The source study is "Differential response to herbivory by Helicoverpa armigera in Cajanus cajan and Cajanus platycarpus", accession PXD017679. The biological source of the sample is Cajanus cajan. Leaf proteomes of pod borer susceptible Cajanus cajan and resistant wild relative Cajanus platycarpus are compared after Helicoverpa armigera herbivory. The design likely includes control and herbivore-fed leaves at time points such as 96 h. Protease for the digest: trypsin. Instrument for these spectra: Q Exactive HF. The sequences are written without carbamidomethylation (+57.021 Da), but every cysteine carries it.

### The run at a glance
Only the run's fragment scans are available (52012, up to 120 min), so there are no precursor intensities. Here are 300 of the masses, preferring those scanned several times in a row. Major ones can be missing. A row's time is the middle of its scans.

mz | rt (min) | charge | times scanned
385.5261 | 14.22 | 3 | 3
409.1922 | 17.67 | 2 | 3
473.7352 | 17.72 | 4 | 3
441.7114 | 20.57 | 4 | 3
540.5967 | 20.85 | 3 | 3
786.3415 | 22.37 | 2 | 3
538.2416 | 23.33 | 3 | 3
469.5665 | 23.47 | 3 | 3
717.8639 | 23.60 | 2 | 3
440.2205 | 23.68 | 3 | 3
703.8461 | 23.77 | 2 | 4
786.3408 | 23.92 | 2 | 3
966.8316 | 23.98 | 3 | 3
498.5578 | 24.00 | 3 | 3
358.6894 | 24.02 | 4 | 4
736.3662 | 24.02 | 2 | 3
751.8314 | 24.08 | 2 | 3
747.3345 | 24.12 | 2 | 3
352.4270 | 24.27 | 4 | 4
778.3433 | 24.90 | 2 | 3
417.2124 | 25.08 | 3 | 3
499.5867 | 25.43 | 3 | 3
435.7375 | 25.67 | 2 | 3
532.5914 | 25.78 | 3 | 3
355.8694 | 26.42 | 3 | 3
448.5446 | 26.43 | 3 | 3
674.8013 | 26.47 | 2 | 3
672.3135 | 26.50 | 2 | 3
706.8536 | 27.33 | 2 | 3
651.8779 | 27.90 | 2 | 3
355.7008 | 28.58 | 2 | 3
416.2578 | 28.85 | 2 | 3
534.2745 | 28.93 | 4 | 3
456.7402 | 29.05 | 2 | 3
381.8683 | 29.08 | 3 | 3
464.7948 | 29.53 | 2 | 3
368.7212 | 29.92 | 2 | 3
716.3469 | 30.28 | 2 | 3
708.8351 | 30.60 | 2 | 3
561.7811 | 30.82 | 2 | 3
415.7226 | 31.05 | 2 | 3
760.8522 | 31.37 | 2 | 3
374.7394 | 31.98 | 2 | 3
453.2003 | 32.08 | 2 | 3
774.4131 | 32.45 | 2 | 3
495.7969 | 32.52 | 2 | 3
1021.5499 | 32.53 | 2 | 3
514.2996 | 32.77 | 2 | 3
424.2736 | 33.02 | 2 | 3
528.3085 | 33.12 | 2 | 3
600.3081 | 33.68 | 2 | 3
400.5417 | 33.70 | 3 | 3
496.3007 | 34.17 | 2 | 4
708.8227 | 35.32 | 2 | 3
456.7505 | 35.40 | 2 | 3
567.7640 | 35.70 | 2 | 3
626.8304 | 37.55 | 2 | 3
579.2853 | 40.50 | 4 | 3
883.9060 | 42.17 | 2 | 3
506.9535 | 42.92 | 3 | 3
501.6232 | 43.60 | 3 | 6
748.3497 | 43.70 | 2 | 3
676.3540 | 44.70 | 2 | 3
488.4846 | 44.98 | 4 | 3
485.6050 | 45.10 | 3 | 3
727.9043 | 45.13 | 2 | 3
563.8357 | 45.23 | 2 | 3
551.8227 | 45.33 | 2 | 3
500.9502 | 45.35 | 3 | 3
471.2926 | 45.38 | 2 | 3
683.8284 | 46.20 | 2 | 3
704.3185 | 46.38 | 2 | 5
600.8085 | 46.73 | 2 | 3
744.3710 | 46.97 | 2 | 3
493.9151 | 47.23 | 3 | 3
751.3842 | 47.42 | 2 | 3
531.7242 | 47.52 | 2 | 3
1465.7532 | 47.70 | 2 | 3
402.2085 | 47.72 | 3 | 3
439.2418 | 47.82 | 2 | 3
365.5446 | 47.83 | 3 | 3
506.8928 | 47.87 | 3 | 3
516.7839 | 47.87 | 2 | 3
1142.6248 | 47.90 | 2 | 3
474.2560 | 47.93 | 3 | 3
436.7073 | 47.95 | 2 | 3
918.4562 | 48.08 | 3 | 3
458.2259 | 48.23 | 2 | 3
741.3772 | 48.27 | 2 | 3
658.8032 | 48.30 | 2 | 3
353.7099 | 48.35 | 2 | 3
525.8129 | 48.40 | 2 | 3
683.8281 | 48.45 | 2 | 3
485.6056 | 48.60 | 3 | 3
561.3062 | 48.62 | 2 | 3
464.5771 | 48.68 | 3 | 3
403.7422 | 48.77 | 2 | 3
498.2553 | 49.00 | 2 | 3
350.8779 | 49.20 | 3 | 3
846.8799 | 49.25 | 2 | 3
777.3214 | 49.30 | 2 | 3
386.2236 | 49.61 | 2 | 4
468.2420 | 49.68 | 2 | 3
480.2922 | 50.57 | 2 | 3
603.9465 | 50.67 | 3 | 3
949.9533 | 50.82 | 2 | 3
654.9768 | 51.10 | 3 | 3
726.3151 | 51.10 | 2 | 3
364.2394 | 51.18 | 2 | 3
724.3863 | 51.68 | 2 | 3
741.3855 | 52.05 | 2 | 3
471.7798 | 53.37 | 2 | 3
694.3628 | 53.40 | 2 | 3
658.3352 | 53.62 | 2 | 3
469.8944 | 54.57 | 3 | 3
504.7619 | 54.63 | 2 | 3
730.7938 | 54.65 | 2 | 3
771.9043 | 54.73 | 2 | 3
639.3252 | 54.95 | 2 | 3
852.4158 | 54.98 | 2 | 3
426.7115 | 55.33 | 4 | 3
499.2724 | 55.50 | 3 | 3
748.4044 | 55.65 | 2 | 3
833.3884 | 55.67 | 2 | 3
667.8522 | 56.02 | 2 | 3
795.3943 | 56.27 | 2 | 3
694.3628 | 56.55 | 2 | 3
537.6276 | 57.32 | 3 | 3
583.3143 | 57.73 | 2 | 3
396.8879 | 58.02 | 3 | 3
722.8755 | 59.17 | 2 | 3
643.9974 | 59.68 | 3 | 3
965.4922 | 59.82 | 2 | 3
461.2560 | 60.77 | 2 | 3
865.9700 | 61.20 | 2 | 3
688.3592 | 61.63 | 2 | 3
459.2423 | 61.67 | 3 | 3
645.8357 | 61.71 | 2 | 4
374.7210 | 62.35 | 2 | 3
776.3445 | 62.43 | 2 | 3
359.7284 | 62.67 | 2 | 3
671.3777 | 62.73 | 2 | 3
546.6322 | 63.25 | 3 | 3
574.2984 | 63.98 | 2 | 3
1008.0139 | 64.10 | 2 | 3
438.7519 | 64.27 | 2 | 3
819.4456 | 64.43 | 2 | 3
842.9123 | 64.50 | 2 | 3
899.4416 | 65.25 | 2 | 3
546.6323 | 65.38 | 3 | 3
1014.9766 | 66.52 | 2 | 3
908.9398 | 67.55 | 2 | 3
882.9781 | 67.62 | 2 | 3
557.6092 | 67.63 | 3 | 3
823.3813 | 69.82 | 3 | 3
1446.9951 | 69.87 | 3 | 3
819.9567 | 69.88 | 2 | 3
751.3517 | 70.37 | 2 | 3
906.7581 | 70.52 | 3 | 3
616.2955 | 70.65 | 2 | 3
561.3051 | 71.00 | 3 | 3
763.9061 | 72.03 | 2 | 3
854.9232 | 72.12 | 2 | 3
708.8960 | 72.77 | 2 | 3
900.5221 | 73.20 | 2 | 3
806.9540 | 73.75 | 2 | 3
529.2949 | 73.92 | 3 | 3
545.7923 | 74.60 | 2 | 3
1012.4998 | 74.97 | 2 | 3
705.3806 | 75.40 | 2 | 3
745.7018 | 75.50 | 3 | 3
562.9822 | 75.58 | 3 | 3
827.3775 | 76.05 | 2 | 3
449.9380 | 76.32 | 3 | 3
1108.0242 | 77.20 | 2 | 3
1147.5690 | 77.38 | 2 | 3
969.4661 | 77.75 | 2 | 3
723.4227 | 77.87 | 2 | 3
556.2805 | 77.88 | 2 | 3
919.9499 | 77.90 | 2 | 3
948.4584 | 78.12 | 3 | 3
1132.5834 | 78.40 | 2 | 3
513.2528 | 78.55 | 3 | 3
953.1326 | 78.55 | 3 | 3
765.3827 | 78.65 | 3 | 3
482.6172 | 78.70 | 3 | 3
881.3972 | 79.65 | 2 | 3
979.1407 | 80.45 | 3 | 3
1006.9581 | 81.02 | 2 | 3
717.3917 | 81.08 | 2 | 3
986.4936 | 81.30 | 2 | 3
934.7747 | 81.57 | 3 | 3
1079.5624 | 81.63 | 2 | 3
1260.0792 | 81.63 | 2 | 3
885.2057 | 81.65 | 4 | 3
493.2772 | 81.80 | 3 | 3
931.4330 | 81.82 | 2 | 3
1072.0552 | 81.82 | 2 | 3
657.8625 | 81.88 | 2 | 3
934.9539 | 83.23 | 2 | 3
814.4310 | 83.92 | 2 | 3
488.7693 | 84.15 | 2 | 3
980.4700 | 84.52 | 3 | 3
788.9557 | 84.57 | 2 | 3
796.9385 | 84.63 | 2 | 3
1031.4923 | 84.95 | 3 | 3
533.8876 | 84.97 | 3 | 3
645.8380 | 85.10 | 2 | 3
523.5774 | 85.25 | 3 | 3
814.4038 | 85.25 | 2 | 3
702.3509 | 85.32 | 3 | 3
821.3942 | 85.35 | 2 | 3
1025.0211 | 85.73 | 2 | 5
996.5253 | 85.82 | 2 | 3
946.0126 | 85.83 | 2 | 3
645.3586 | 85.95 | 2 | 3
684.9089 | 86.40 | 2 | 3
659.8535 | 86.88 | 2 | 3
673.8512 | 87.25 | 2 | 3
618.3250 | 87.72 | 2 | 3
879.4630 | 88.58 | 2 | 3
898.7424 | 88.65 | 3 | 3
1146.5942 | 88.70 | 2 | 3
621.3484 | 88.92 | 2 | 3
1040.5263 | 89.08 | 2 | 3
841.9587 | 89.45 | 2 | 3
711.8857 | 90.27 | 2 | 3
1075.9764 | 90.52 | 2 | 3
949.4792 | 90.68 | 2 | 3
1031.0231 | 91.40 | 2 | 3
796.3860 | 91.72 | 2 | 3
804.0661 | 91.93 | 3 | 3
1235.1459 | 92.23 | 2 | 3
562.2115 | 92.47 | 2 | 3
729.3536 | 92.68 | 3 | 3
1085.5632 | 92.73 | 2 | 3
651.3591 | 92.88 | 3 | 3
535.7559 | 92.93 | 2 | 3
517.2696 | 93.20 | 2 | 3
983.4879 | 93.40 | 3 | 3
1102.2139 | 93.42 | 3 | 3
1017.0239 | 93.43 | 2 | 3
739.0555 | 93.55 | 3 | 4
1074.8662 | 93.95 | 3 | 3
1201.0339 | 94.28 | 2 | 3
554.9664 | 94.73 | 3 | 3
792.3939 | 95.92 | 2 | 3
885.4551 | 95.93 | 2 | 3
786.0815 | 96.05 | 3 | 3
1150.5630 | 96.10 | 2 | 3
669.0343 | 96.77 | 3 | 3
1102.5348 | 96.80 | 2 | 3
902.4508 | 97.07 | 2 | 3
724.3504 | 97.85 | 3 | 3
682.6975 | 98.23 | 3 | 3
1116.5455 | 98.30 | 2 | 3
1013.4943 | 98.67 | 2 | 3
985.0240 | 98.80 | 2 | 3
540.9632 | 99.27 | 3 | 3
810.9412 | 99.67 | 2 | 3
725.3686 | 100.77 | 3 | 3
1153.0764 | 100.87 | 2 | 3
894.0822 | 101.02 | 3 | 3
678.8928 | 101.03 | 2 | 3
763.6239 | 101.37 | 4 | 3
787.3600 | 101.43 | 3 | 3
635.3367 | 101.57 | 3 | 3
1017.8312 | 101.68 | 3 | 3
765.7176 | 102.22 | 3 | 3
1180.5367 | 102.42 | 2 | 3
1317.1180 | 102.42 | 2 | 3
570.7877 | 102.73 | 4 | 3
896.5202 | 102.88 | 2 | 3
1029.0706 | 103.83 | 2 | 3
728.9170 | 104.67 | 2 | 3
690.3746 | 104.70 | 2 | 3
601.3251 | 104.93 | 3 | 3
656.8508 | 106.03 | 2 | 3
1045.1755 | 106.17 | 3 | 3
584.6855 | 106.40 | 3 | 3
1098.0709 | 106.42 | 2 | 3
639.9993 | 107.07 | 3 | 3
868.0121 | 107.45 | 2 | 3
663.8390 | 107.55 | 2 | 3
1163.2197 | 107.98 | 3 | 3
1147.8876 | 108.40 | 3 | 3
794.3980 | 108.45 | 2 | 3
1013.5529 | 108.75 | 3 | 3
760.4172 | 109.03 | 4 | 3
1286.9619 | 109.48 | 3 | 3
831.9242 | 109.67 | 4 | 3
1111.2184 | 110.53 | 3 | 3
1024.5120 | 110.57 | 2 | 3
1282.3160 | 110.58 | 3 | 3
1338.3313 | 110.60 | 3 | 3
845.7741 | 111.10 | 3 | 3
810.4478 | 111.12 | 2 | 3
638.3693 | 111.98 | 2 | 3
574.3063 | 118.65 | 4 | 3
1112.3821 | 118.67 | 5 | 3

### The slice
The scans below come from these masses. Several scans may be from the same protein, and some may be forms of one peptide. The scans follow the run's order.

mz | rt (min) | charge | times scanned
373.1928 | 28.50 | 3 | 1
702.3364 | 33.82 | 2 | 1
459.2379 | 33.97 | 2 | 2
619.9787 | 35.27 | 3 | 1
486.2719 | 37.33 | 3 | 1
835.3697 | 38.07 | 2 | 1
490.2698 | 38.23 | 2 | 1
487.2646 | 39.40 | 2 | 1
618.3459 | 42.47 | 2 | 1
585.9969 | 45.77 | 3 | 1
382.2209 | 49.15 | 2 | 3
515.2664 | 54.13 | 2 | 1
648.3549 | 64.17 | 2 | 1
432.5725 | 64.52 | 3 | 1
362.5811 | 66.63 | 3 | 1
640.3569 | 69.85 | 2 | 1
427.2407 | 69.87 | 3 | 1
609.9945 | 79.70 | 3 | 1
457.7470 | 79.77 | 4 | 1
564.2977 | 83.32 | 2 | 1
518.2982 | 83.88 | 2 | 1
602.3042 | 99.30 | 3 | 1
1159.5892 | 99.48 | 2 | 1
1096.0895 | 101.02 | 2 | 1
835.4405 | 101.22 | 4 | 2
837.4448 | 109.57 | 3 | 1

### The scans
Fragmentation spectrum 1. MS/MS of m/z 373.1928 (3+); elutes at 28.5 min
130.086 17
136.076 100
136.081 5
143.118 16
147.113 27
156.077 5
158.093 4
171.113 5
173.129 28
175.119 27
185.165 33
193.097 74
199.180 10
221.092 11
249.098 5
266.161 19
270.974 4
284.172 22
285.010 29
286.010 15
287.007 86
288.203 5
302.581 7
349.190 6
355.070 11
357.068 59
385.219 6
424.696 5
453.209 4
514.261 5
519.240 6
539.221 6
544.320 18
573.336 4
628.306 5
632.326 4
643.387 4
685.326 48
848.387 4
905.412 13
Peak annotations: y1 +K = 147.113; y2 +H = 284.172; y4 +TE = 514.261; y5 +N = 628.306; y6 +G = 685.326; y7 +Y = 848.387; y7^2 = 424.696; y8 +G = 905.412; y8^2 = 453.209; y1-NH3 = 130.086; y2-H2O = 266.161; a2 = 185.165; immonium Y = 136.076
Proposed sequence: VLGYGNTEHK
Estimated confidence: near certain

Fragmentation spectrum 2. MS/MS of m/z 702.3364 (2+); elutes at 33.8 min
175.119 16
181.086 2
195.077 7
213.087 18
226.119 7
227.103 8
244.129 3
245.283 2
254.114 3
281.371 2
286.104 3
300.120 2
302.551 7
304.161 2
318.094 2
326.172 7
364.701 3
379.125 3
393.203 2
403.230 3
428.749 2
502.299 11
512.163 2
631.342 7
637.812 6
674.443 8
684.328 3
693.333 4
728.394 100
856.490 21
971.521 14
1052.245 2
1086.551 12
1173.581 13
Peak annotations: y1 +R = 175.119; y2 +E = 304.161; y3 +V = 403.230; y4 +V = 502.299; y5 +E = 631.342; y6 +P = 728.394; y6^2 = 364.701; y7 +K = 856.490; y7^2 = 428.749; y8 +D = 971.521; y9 +D = 1086.551; y10 +S = 1173.581; y11^2 +T = 637.812; b2-H2O = 213.087; b3-H2O = 300.120; precursor-H2O^2 = 693.333; PE internal = 227.103; DK internal = 244.129; SDD internal = 318.094; PEV internal = 326.172
Proposed sequence: [+42.0106]-STSDDKPEVVER
Estimated confidence: near certain

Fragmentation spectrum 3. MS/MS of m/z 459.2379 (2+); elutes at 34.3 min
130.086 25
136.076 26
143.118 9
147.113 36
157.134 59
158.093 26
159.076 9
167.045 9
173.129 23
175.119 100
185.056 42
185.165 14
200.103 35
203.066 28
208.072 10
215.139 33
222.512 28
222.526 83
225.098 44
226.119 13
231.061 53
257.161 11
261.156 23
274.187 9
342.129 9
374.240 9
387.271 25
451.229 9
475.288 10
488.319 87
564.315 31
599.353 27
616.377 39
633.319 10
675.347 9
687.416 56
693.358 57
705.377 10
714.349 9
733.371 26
Peak annotations: y1 +R = 175.119; y2 +V = 274.187; y3 +L = 387.271; y4 +T = 488.319; y5 +Q = 616.377; y6 +A = 687.416; b2 +DD = 231.061; y1-NH3 = 158.093; y2-NH3 = 257.161; y5-NH3 = 599.353; a2 = 203.066
Proposed sequence: DDAQTLVR
Estimated confidence: near certain

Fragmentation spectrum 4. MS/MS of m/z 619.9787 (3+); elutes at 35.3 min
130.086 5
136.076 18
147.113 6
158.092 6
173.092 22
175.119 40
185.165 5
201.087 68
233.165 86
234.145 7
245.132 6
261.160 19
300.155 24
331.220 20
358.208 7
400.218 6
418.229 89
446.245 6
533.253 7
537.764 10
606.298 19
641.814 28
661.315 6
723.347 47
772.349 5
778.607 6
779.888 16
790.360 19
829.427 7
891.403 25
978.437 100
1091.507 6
Peak annotations: y1 +R = 175.119; y2 +R = 331.220; y3 +D = 446.245; y10^2 = 537.764; y11^2 +H = 606.298; y12^2 +A = 641.814; y13^2 +Y = 723.347; y14^2 +I = 779.888; y15^2 +V = 829.427; b2 +AE = 201.087; b3 +V = 300.155; y1-NH3 = 158.092; a2 = 173.092; immonium Y = 136.076
Proposed sequence: AEVIYAHNGAVATDDRR
Estimated confidence: near certain

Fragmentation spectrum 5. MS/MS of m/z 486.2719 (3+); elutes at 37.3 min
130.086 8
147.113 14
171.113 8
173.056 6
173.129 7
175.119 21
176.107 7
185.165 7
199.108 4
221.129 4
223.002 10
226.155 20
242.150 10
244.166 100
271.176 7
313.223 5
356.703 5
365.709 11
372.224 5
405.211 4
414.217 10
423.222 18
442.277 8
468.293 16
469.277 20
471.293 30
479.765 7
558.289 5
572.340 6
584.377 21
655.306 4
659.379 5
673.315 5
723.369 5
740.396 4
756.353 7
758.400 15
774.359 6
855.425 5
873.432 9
Peak annotations: y1 +K = 147.113; y2 +P = 244.166; y5 +GAV = 471.293; y6 +I = 584.377; b2 +N[+0.9840]G = 173.056; b5 +EKK = 558.289; b6 +D = 673.315; b7 +T = 774.359; b8 +V = 873.432; y1-NH3 = 130.086; y2-H2O = 226.155; b6-H2O = 655.306; b7-H2O = 756.353; b8-H2O = 855.425; IG internal = 171.113; IGA internal = 242.150; KKD internal = 372.224
Proposed sequence: N[+0.9840]GEKKDTVIGAVPK
Estimated confidence: near certain

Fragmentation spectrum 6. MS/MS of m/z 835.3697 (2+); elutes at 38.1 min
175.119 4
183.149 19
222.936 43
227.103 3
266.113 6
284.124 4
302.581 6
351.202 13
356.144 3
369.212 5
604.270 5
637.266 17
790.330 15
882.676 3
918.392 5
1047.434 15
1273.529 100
Peak annotations: y1 +R = 175.119; y6 = 604.270; y8 +GE = 790.330; y9 +Q = 918.392; y10 +E = 1047.434; y12 +PE = 1273.529; y12^2 = 637.266; b3 +EGP = 284.124; b3-H2O = 266.113; PE internal = 227.103; PEE internal = 356.144
Proposed sequence: EGPIPEEQGEGGEGER
Estimated confidence: very likely

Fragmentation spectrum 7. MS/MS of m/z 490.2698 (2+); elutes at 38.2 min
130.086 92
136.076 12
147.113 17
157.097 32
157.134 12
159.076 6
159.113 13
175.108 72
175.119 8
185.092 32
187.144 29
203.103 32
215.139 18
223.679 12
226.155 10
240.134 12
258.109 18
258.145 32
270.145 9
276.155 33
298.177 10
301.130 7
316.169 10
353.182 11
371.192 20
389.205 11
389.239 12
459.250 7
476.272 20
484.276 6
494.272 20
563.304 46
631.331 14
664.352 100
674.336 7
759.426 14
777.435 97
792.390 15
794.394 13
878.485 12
Peak annotations: y1 +K = 147.113; y2 +E = 276.155; y3 +I = 389.239; y4 +S = 476.272; y5 +S = 563.304; y6 +T = 664.352; y7 +L = 777.435; y8 +T = 878.485; b2 +TT = 203.103; y1-NH3 = 130.086; y2-H2O = 258.145; y4-NH3 = 459.250; y7-H2O = 759.426; b2-H2O = 185.092; b3-H2O = 298.177; a2 = 175.108; TL-CO internal = 187.144; TL internal = 215.139; LTSS internal = 389.205
Proposed sequence: TTLTSSIEK
Estimated confidence: near certain

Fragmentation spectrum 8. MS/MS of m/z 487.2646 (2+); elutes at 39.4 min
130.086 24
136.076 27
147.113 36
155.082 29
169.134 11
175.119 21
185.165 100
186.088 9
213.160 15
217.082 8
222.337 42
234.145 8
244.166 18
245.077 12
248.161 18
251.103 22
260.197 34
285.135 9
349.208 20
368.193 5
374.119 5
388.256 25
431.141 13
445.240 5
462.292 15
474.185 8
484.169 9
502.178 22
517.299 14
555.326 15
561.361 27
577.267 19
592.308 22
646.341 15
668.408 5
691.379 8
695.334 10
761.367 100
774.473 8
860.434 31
Peak annotations: y1 +K = 147.113; y2 +L = 260.197; y4 +GA = 388.256; y5 +E = 517.299; y6 +E = 646.341; y7 +D = 761.367; y8 +V = 860.434; b2 +LV = 213.160; y1-NH3 = 130.086; a2 = 185.165; DE-CO internal = 217.082; DE internal = 245.077; DEE internal = 374.119; DEEG internal = 431.141
Proposed sequence: LVDEEGALK
Estimated confidence: near certain

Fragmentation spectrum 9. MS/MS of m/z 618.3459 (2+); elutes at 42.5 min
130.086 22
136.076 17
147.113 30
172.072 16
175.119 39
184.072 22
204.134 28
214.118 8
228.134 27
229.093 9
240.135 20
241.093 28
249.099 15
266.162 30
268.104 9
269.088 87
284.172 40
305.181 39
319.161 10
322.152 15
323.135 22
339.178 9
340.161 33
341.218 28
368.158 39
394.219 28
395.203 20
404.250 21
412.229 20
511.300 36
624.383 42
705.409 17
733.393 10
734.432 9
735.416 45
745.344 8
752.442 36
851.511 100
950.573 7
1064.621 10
Peak annotations: y1 +K = 147.113; y2 +H = 284.172; y3 +Q = 412.229; y4 +V = 511.300; y5 +L = 624.383; y6 +Q = 752.442; y7 +V = 851.511; y8 +V = 950.573; y10 +GG = 1064.621; b2 +GN = 172.072; b3 +G = 229.093; y1-NH3 = 130.086; y2-H2O = 266.162; y3-H2O = 394.219; y3-NH3 = 395.203; y6-NH3 = 735.416; b4-H2O = 268.104; b4-NH3 = 269.088; b5-NH3 = 368.158; GGV internal = 214.118; VQ internal = 228.134; VQL internal = 341.218
Proposed sequence: GNGGVVQLVQHK
Estimated confidence: near certain

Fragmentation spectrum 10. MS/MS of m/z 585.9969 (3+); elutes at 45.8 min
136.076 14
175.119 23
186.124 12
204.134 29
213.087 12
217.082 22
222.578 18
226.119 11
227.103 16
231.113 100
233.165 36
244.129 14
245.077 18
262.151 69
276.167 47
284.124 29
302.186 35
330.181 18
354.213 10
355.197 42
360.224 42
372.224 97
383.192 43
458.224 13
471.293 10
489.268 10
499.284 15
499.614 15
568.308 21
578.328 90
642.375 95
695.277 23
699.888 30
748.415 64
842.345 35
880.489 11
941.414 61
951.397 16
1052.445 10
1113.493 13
Peak annotations: y1 +R = 175.119; y2 +T = 276.167; y10^2 = 578.328; y11^2 +K = 642.375; y12^2 +D = 699.888; y13^2 +P = 748.415; b8-H2O = 880.489; a2 = 233.165
Proposed sequence: IFPDKPVTVRPTETR
Estimated confidence: near certain

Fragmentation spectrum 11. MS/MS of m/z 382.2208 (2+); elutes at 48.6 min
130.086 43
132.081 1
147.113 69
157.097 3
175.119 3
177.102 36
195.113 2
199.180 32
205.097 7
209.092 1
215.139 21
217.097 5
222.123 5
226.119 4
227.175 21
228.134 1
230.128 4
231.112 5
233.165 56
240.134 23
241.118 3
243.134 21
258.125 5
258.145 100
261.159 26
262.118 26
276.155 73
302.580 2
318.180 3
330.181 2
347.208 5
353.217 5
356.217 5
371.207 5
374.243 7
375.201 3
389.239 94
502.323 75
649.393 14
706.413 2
Peak annotations: y1 +K = 147.113; y2 +E = 276.155; y3 +L = 389.239; y4 +I = 502.323; y5 +F = 649.393; y6 +G = 706.413; b3 +GGF = 262.118; b4 +I = 375.201; y1-NH3 = 130.086; y2-H2O = 258.145; a4 = 347.208; GF-CO internal = 177.102; IL-CO internal = 199.180; GF internal = 205.097; LE-CO internal = 215.139; IL internal = 227.175; FI-CO internal = 233.165; LE internal = 243.134; FI internal = 261.159; GFI internal = 318.180; ILE internal = 356.217; FIL internal = 374.243
Proposed sequence: GGFILEK
Estimated confidence: near certain

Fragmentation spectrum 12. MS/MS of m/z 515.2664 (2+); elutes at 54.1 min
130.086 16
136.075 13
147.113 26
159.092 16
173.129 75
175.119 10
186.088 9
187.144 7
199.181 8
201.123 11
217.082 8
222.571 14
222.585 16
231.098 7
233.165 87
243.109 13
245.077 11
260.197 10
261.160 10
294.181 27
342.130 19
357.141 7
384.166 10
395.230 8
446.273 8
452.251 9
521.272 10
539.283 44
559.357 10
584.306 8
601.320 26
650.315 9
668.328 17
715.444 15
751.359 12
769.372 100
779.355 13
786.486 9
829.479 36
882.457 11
Peak annotations: y1 +K = 147.113; y2 +F = 294.181; y3 +T = 395.230; y4 +G = 452.251; y5 +S = 539.283; y6 +E = 668.328; y7 +T = 769.372; y8 +L = 882.457; b2 +FL = 261.160; y1-NH3 = 130.086; y5-H2O = 521.272; y6-H2O = 650.315; y7-H2O = 751.359; a2 = 233.165; ES internal = 217.082; TE internal = 231.098
Proposed sequence: FLTESGTFK
Estimated confidence: near certain

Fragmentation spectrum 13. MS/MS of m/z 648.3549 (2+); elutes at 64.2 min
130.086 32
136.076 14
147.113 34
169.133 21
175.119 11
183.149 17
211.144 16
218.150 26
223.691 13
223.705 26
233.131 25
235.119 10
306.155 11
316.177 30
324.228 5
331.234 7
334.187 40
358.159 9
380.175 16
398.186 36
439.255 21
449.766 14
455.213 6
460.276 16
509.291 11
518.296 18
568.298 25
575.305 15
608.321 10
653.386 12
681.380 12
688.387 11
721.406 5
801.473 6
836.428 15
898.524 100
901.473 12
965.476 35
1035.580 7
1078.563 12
Peak annotations: y1 +K = 147.113; y2 +A = 218.150; y3 +L = 331.234; y4 +E = 460.276; y5 +D = 575.305; y6 +I = 688.387; y7 +I = 801.473; y8 +P = 898.524; y8^2 = 449.766; y9 +H = 1035.580; y9^2 = 518.296; b3 +M[+15.9949]IH = 398.186; b5 +PI = 608.321; b6 +I = 721.406; b7 +D = 836.428; b8 +E = 965.476; b9 +L = 1078.563; y1-NH3 = 130.086; y9-H2O^2 = 509.291; b3-CH4SO = 334.187; b3-H2O = 380.175; b8-CH4SO = 901.473; a2 = 233.131; PI-CO internal = 183.149; PI internal = 211.144; HP internal = 235.119; PII internal = 324.228; IDE internal = 358.159; PIID internal = 439.255; PIIDE internal = 568.298; PIIDEL internal = 681.380
Proposed sequence: M[+15.9949]IHPIIDELAK
Estimated confidence: near certain

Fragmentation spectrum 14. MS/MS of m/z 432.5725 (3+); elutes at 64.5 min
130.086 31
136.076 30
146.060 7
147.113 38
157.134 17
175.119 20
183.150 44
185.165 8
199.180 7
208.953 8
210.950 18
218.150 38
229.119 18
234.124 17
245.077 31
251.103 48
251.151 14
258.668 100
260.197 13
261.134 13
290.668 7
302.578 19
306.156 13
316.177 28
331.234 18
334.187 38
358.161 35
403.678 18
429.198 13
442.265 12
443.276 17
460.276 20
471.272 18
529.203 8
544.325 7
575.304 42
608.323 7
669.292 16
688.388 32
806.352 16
The same neutral mass as scan 13, at another charge and at about the same time. The peaks in common include scan 13's b5, y1, y2, y3, y4, y5 and y6.
Peak annotations: y1 +K = 147.113; y2 +A = 218.150; y3 +L = 331.234; y4 +E = 460.276; y5 +D = 575.304; y6 +I = 688.388; b5 = 608.323; y1-NH3 = 130.086; y4-H2O = 442.265; b3-CH4SO = 334.187; b5-CH4SO = 544.325; IDE internal = 358.161; DELA internal = 429.198
Proposed sequence: M[+15.9949]IHPIIDELAK
Estimated confidence: near certain

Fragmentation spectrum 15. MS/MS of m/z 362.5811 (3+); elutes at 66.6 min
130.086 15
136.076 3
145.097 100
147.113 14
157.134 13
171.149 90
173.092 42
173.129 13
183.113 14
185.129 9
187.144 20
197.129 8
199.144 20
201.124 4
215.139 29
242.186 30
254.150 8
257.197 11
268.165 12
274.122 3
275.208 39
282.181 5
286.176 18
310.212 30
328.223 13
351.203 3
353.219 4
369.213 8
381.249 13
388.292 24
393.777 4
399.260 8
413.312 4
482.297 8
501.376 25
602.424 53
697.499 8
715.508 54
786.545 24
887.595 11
Peak annotations: y1 +K = 147.113; y2 +K = 275.208; y3 +L = 388.292; y4 +L = 501.376; y5 +T = 602.424; y6 +L = 715.508; y7 +A = 786.545; y7^2 = 393.777; y8 +T = 887.595; b2 +VV = 199.144; y1-NH3 = 130.086; y2-H2O = 257.197; y6-H2O = 697.499; b3-H2O = 282.181; b4-H2O = 353.219; a2 = 171.149; TA-CO internal = 145.097; AL-CO internal = 157.134; TA internal = 173.092; VT-CO internal = 173.129; VT-H2O internal = 183.113; AL internal = 185.129; LT-CO internal = 187.144; LT-H2O internal = 197.129; VT internal = 201.124; LT internal = 215.139; LK internal = 242.186; TAL-H2O internal = 268.165; TAL internal = 286.176; LTL-H2O internal = 310.212; LTL internal = 328.223; ALTL internal = 399.260
Proposed sequence: VVTALTLLKK
Estimated confidence: near certain

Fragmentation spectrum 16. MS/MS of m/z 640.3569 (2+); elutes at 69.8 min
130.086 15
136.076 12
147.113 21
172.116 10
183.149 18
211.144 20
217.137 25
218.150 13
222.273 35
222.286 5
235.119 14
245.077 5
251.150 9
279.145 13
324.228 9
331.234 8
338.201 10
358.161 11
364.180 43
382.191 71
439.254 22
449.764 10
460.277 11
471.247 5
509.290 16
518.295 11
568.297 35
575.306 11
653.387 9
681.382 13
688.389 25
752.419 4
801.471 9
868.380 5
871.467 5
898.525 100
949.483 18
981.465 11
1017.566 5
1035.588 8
Compared with scan 13, the neutral mass is about 16.00 Da lighter. The peaks in common include scan 13's y4, y5, y6, y7, y8, y8^2, y9 and y9^2. Shifted by that mass: scan 13's b3 to 382.191, b8 to 949.483.
Peak annotations: y1 +K = 147.113; y2 +A = 218.150; y3 +L = 331.234; y4 +E = 460.277; y5 +D = 575.306; y6 +I = 688.389; y7 +I = 801.471; y8 +P = 898.525; y8^2 = 449.764; y9 +H = 1035.588; y9^2 = 518.295; b3 +MIH = 382.191; b8 = 949.483; y1-NH3 = 130.086; y9-H2O = 1017.566; y9-H2O^2 = 509.290; b3-H2O = 364.180; a2 = 217.137; PI-CO internal = 183.149; PI internal = 211.144; HP internal = 235.119; DE internal = 245.077; IH internal = 251.150; PII internal = 324.228; IDE internal = 358.161; PIID internal = 439.254; IIDE internal = 471.247; PIIDE internal = 568.297; PIIDEL internal = 681.382
Proposed sequence: MIHPIIDELAK
Estimated confidence: near certain

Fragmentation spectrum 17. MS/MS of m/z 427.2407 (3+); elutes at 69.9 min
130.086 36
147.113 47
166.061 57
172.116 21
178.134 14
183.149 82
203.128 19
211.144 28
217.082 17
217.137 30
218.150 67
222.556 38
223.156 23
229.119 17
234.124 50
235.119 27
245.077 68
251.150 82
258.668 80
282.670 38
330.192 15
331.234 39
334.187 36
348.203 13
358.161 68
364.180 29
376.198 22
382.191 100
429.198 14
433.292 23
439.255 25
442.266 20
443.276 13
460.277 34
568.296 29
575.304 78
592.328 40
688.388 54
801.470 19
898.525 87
The same neutral mass as scan 16, at another charge and at about the same time. Shared peaks include that scan's y1, y2, y3, y4, y5, y6, y7 and y8.
Peak annotations: y1 +K = 147.113; y2 +A = 218.150; y3 +L = 331.234; y4 +E = 460.277; y5 +D = 575.304; y6 +I = 688.388; y7 +I = 801.470; y8 +P = 898.525; b3 +MIH = 382.191; b5 +PI = 592.328; y1-NH3 = 130.086; y4-H2O = 442.266; b3-H2O = 364.180; a2 = 217.137; PI-CO internal = 183.149; PI internal = 211.144; DE-CO internal = 217.082; IH-CO internal = 223.156; ID internal = 229.119; HP internal = 235.119; DE internal = 245.077; IH internal = 251.150; IHP internal = 348.203; IDE internal = 358.161; DELA internal = 429.198; PIID internal = 439.255; PIIDE internal = 568.296
Proposed sequence: MIHPIIDELAK
Estimated confidence: near certain

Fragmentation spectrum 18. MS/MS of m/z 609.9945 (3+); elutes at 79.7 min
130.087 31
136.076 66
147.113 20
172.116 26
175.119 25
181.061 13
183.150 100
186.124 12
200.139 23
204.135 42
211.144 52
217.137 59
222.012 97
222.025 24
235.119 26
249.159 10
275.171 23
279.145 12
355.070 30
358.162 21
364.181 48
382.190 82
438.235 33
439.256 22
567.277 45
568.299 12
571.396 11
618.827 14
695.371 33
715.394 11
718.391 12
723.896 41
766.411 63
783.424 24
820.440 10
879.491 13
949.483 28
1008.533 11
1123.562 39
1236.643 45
Relative to scan 17, the neutral mass is about 548.26 Da heavier. The peaks in common include scan 17's b3 and y1. Moved by the same mass: scan 17's y2 to 766.411 (y7 here), y3 to 879.491 (y8 here), y4 to 1008.533 (y9 here), y5 to 1123.562 (y10 here), y6 to 1236.643 (y11 here).
Peak annotations: y1 +K = 147.113; y2 +G = 204.135; y3 +A = 275.171; y4 +Y = 438.235; y5 +E = 567.277; y6 +K = 695.371; y7 +A = 766.411; y8 +L = 879.491; y9 +E = 1008.533; y10 +D = 1123.562; y11 +I = 1236.643; y11^2 = 618.827; y13^2 +PI = 723.896; b3 +MIH = 382.190; b7 = 820.440; b8 +E = 949.483; y1-NH3 = 130.087; y2-H2O = 186.124; y14-H2O^2 = 783.424; b3-H2O = 364.181; a2 = 217.137; PI-CO internal = 183.150; AK internal = 200.139; PI internal = 211.144; HP internal = 235.119; IDE internal = 358.162; PIID internal = 439.256; PIIDE internal = 568.299; immonium Y = 136.076
Proposed sequence: MIHPIIDELAKEYAGK
Estimated confidence: near certain

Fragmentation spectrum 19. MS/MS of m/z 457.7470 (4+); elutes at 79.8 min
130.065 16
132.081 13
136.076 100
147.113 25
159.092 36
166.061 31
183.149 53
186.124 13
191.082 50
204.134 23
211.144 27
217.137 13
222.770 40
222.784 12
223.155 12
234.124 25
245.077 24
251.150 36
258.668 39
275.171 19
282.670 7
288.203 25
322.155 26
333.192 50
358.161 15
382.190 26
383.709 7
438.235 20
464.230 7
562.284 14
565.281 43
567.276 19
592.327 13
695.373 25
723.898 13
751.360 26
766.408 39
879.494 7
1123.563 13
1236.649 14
Same neutral mass as scan 18, at another charge and at about the same time. The peaks in common include that scan's y4, y5, y6, y7, y8, y10, y11 and y13^2.
Peak annotations: y1 +K = 147.113; y2 +G = 204.134; y3 +A = 275.171; y4 +Y = 438.235; y5 +E = 567.276; y6 +K = 695.373; y7 +A = 766.408; y7^2 = 383.709; y8 +L = 879.494; y10 +DE = 1123.563; y10^2 = 562.284; y11 +I = 1236.649; y13^2 +PI = 723.898; b3 +MIH = 382.190; b5 +PI = 592.327; y2-H2O = 186.124; a2 = 217.137; IDE internal = 358.161; immonium Y = 136.076
Proposed sequence: MIHPIIDELAKEYAGK
Estimated confidence: near certain

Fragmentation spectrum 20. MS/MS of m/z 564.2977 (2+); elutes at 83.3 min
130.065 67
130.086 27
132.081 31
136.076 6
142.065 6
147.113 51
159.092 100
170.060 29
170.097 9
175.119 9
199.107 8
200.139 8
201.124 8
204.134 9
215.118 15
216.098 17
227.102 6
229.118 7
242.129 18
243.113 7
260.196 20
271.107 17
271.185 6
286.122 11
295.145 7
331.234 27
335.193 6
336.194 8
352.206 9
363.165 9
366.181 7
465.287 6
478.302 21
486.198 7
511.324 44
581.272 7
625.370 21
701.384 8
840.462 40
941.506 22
Peak annotations: y1 +K = 147.113; y2 +L = 260.196; y3 +A = 331.234; y4 +F = 478.302; y5 +F = 625.370; y7 +SQ = 840.462; y8 +T = 941.506; y1-NH3 = 130.086; b4-NH3 = 486.198; SQ internal = 216.098; FF internal = 295.145; SQF internal = 363.165; FFA internal = 366.181; immonium W = 159.092
Proposed sequence: WTSQFFALK
Estimated confidence: near certain

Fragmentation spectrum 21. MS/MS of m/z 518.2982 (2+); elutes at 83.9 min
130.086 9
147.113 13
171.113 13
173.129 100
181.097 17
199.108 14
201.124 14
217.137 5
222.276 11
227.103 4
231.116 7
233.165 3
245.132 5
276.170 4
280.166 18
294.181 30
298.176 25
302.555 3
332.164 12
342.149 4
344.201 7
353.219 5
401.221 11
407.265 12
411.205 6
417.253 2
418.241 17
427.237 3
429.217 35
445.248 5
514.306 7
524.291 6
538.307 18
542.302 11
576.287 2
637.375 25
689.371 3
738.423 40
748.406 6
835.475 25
Peak annotations: y1 +K = 147.113; y2 +F = 294.181; y3 +I = 407.265; y4 +M = 538.307; y5 +V = 637.375; y6 +T = 738.423; y7 +P = 835.475; y7^2 = 418.241; b2 +SI = 201.124; b3 +P = 298.176; y1-NH3 = 130.086; y2-H2O = 276.170; b3-H2O = 280.166; a2 = 173.129; PT-CO internal = 171.113; PT-H2O internal = 181.097; PT internal = 199.108; MI-CO internal = 217.137; VM internal = 231.116; MI internal = 245.132; TVM internal = 332.164; VMI internal = 344.201; PTVM internal = 429.217; TVMI internal = 445.248; PTVMI internal = 542.302; PTVMIF internal = 689.371
Proposed sequence: SIPTVMIFK
Estimated confidence: near certain

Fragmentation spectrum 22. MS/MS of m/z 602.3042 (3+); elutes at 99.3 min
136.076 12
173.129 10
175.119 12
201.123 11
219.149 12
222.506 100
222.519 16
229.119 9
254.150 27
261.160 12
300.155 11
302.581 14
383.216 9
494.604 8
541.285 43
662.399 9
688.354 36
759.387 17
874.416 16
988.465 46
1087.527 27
Peak annotations: no ion series assigned
Proposed sequence: not identified

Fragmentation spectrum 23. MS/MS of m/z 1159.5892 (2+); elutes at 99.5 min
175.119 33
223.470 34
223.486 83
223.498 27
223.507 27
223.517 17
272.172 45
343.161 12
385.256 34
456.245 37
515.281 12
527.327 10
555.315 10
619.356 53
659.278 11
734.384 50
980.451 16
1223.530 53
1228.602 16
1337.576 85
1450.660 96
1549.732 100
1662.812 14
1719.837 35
Peak annotations: y1 +R = 175.119; y2 +P = 272.172; y3 +I = 385.256; y5 +FS = 619.356; y6 +D = 734.384; y8 +MD = 980.451; y10 +NE = 1223.530; y11 +N = 1337.576; y12 +L = 1450.660; y13 +V = 1549.732; y14 +I = 1662.812; y15 +G = 1719.837; PSTG internal = 343.161; PSTGI internal = 456.245; PSTGIV internal = 555.315
Proposed sequence: ILSPSTGIVLNNEMDDFSIPR
Estimated confidence: near certain

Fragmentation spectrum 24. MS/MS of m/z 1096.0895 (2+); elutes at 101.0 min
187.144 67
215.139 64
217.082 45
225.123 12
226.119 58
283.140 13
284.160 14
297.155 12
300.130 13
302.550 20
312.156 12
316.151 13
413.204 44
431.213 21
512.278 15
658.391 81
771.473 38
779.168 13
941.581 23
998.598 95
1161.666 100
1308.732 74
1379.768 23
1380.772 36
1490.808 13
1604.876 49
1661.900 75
Peak annotations: y6 = 658.391; y7 +I = 771.473; y9 +GL = 941.581; y10 +G = 998.598; y11 +Y = 1161.666; y12 +F = 1308.732; y13 +A = 1379.768; y15 +PQ = 1604.876; y16 +G = 1661.900; b2 +TI = 215.139; b4 +SE = 431.213; y14-NH3 = 1490.808; b3-H2O = 284.160; b4-H2O = 413.204; a2 = 187.144; SE internal = 217.082; PQ internal = 226.119; GPQ internal = 283.140; PQA internal = 297.155; GQN internal = 300.130; SEV internal = 316.151; y13 M+1 = 1380.772
Proposed sequence: TISEVGPQAFYGGLIGQNLVK
Estimated confidence: near certain

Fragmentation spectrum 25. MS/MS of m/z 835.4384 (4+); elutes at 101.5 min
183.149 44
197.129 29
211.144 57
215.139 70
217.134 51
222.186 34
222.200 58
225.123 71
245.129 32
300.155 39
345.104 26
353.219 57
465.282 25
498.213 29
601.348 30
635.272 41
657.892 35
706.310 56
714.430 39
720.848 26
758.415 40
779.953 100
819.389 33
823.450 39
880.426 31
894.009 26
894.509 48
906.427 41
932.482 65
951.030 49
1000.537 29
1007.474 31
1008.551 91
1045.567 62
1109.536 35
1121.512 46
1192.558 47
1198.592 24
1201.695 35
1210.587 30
Peak annotations: no ion series assigned
Proposed sequence: unidentified

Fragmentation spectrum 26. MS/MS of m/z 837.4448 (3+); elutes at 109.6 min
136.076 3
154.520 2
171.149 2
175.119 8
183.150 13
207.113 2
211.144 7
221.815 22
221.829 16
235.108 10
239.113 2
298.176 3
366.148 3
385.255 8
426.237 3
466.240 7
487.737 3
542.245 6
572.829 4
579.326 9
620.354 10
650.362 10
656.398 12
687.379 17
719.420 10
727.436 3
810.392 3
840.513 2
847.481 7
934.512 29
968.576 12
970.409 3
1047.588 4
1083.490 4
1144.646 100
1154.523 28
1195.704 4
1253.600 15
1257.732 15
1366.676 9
Peak annotations: y1 +R = 175.119; y5 = 620.354; y6 +V = 719.420; y7 +Q = 847.481; y8 +S = 934.512; y9 +I = 1047.588; y10 +P = 1144.646; y10^2 = 572.829; y11 +L = 1257.732; b2 +TH = 239.113; b5 +GAV = 466.240; b6 +L = 579.326; b7 +A = 650.362; b8 +C = 810.392; b11 +TDG = 1083.490; b11^2 = 542.245; b12 +A = 1154.523; b13 +V = 1253.600; b14 +L = 1366.676; LP-CO internal = 183.150; LP internal = 211.144; PIS internal = 298.176; PISQ internal = 426.237
Proposed sequence: THGAVLACTDGAVLPISQVFNAIR
Estimated confidence: near certain

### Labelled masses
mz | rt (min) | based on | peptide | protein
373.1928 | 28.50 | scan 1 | VLGYGNTEHK | 4a-hydroxytetrahydrobiopterin dehydratase (A0A151SFK7)
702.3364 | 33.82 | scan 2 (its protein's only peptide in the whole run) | [+42.0106]-STSDDKPEVVER | Desiccation protectant protein Lea14 isogeny (A0A151U1R0) (rests on one peptide)
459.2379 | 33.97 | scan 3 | DDAQTLVR | 4a-hydroxytetrahydrobiopterin dehydratase (A0A151SFK7)
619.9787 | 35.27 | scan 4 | AEVIYAHNGAVATDDRR | Glutathione hydrolase (A0A151U906)
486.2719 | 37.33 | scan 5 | N[+0.9840]GEKKDTVIGAVPK | Thioredoxin domain-containing protein (A0A151SVR2)
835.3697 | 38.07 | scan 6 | EGPIPEEQGEGGEGER | non-specific serine/threonine protein kinase (A0A151RS51)
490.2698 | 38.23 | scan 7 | TTLTSSIEK | Thioredoxin domain-containing protein (A0A151SVR2)
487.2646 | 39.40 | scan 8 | LVDEEGALK | 4a-hydroxytetrahydrobiopterin dehydratase (A0A151SFK7)
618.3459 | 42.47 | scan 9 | GNGGVVQLVQHK | mitogen-activated protein kinase kinase (A0A151SRV8)
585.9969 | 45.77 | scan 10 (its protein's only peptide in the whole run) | IFPDKPVTVRPTETR | rpl16 (rests on one peptide)
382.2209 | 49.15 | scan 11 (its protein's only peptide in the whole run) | GGFILEK | Protein HOTHEAD (A0A151SNS9) (rests on one peptide)
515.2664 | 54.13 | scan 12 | FLTESGTFK | mitogen-activated protein kinase kinase (A0A151SRV8)
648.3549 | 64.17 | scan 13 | M[+15.9949]IHPIIDELAK | Thioredoxin domain-containing protein (A0A151SVR2)
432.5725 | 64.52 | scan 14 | M[+15.9949]IHPIIDELAK | Thioredoxin domain-containing protein (A0A151SVR2)
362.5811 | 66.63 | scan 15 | VVTALTLLKK | Proteasome subunit beta (A0A151U2K3)
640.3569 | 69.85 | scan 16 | MIHPIIDELAK | Thioredoxin domain-containing protein (A0A151SVR2)
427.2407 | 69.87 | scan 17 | MIHPIIDELAK | Thioredoxin domain-containing protein (A0A151SVR2)
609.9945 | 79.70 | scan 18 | MIHPIIDELAKEYAGK | Thioredoxin domain-containing protein (A0A151SVR2)
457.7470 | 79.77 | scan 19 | MIHPIIDELAKEYAGK | Thioredoxin domain-containing protein (A0A151SVR2)
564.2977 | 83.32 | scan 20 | WTSQFFALK | mitogen-activated protein kinase kinase (A0A151SRV8)
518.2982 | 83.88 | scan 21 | SIPTVMIFK | a variant or close relative of Thioredoxin domain-containing protein (A0A151SVR2)
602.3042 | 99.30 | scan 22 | not assigned | -
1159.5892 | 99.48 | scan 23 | ILSPSTGIVLNNEMDDFSIPR | Glutathione hydrolase (A0A151U906)
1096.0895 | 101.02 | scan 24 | TISEVGPQAFYGGLIGQNLVK | Glutathione hydrolase (A0A151U906)
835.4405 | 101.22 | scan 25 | not assigned | -
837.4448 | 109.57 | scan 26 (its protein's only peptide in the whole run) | THGAVLACTDGAVLPISQVFNAIR | Anamorsin (A0A151TMY6) (rests on one peptide)

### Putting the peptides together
- Scans 1, 3 and 8: 3 peptides of 4a-hydroxytetrahydrobiopterin dehydratase (KK1_024519, A0A151SFK7). These scans cover residues 74-83, 112-119 and 126-134 of its 214 residues.
- Scans 4, 23 and 24: 3 peptides of Glutathione hydrolase (KK1_020023, A0A151U906). These scans cover residues 59-75, 245-265 and 428-448 of its 608 residues.
- Scans 5, 7, 13, 14, 16, 17, 18, 19 and 21: 5 peptides of Thioredoxin domain-containing protein (KK1_014298, A0A151SVR2) or of its close relatives.
- Scans 9, 12 and 20: 3 peptides of mitogen-activated protein kinase kinase (KK1_003839, A0A151SRV8). These scans cover residues 25-33 and 79-99 of its 356 residues.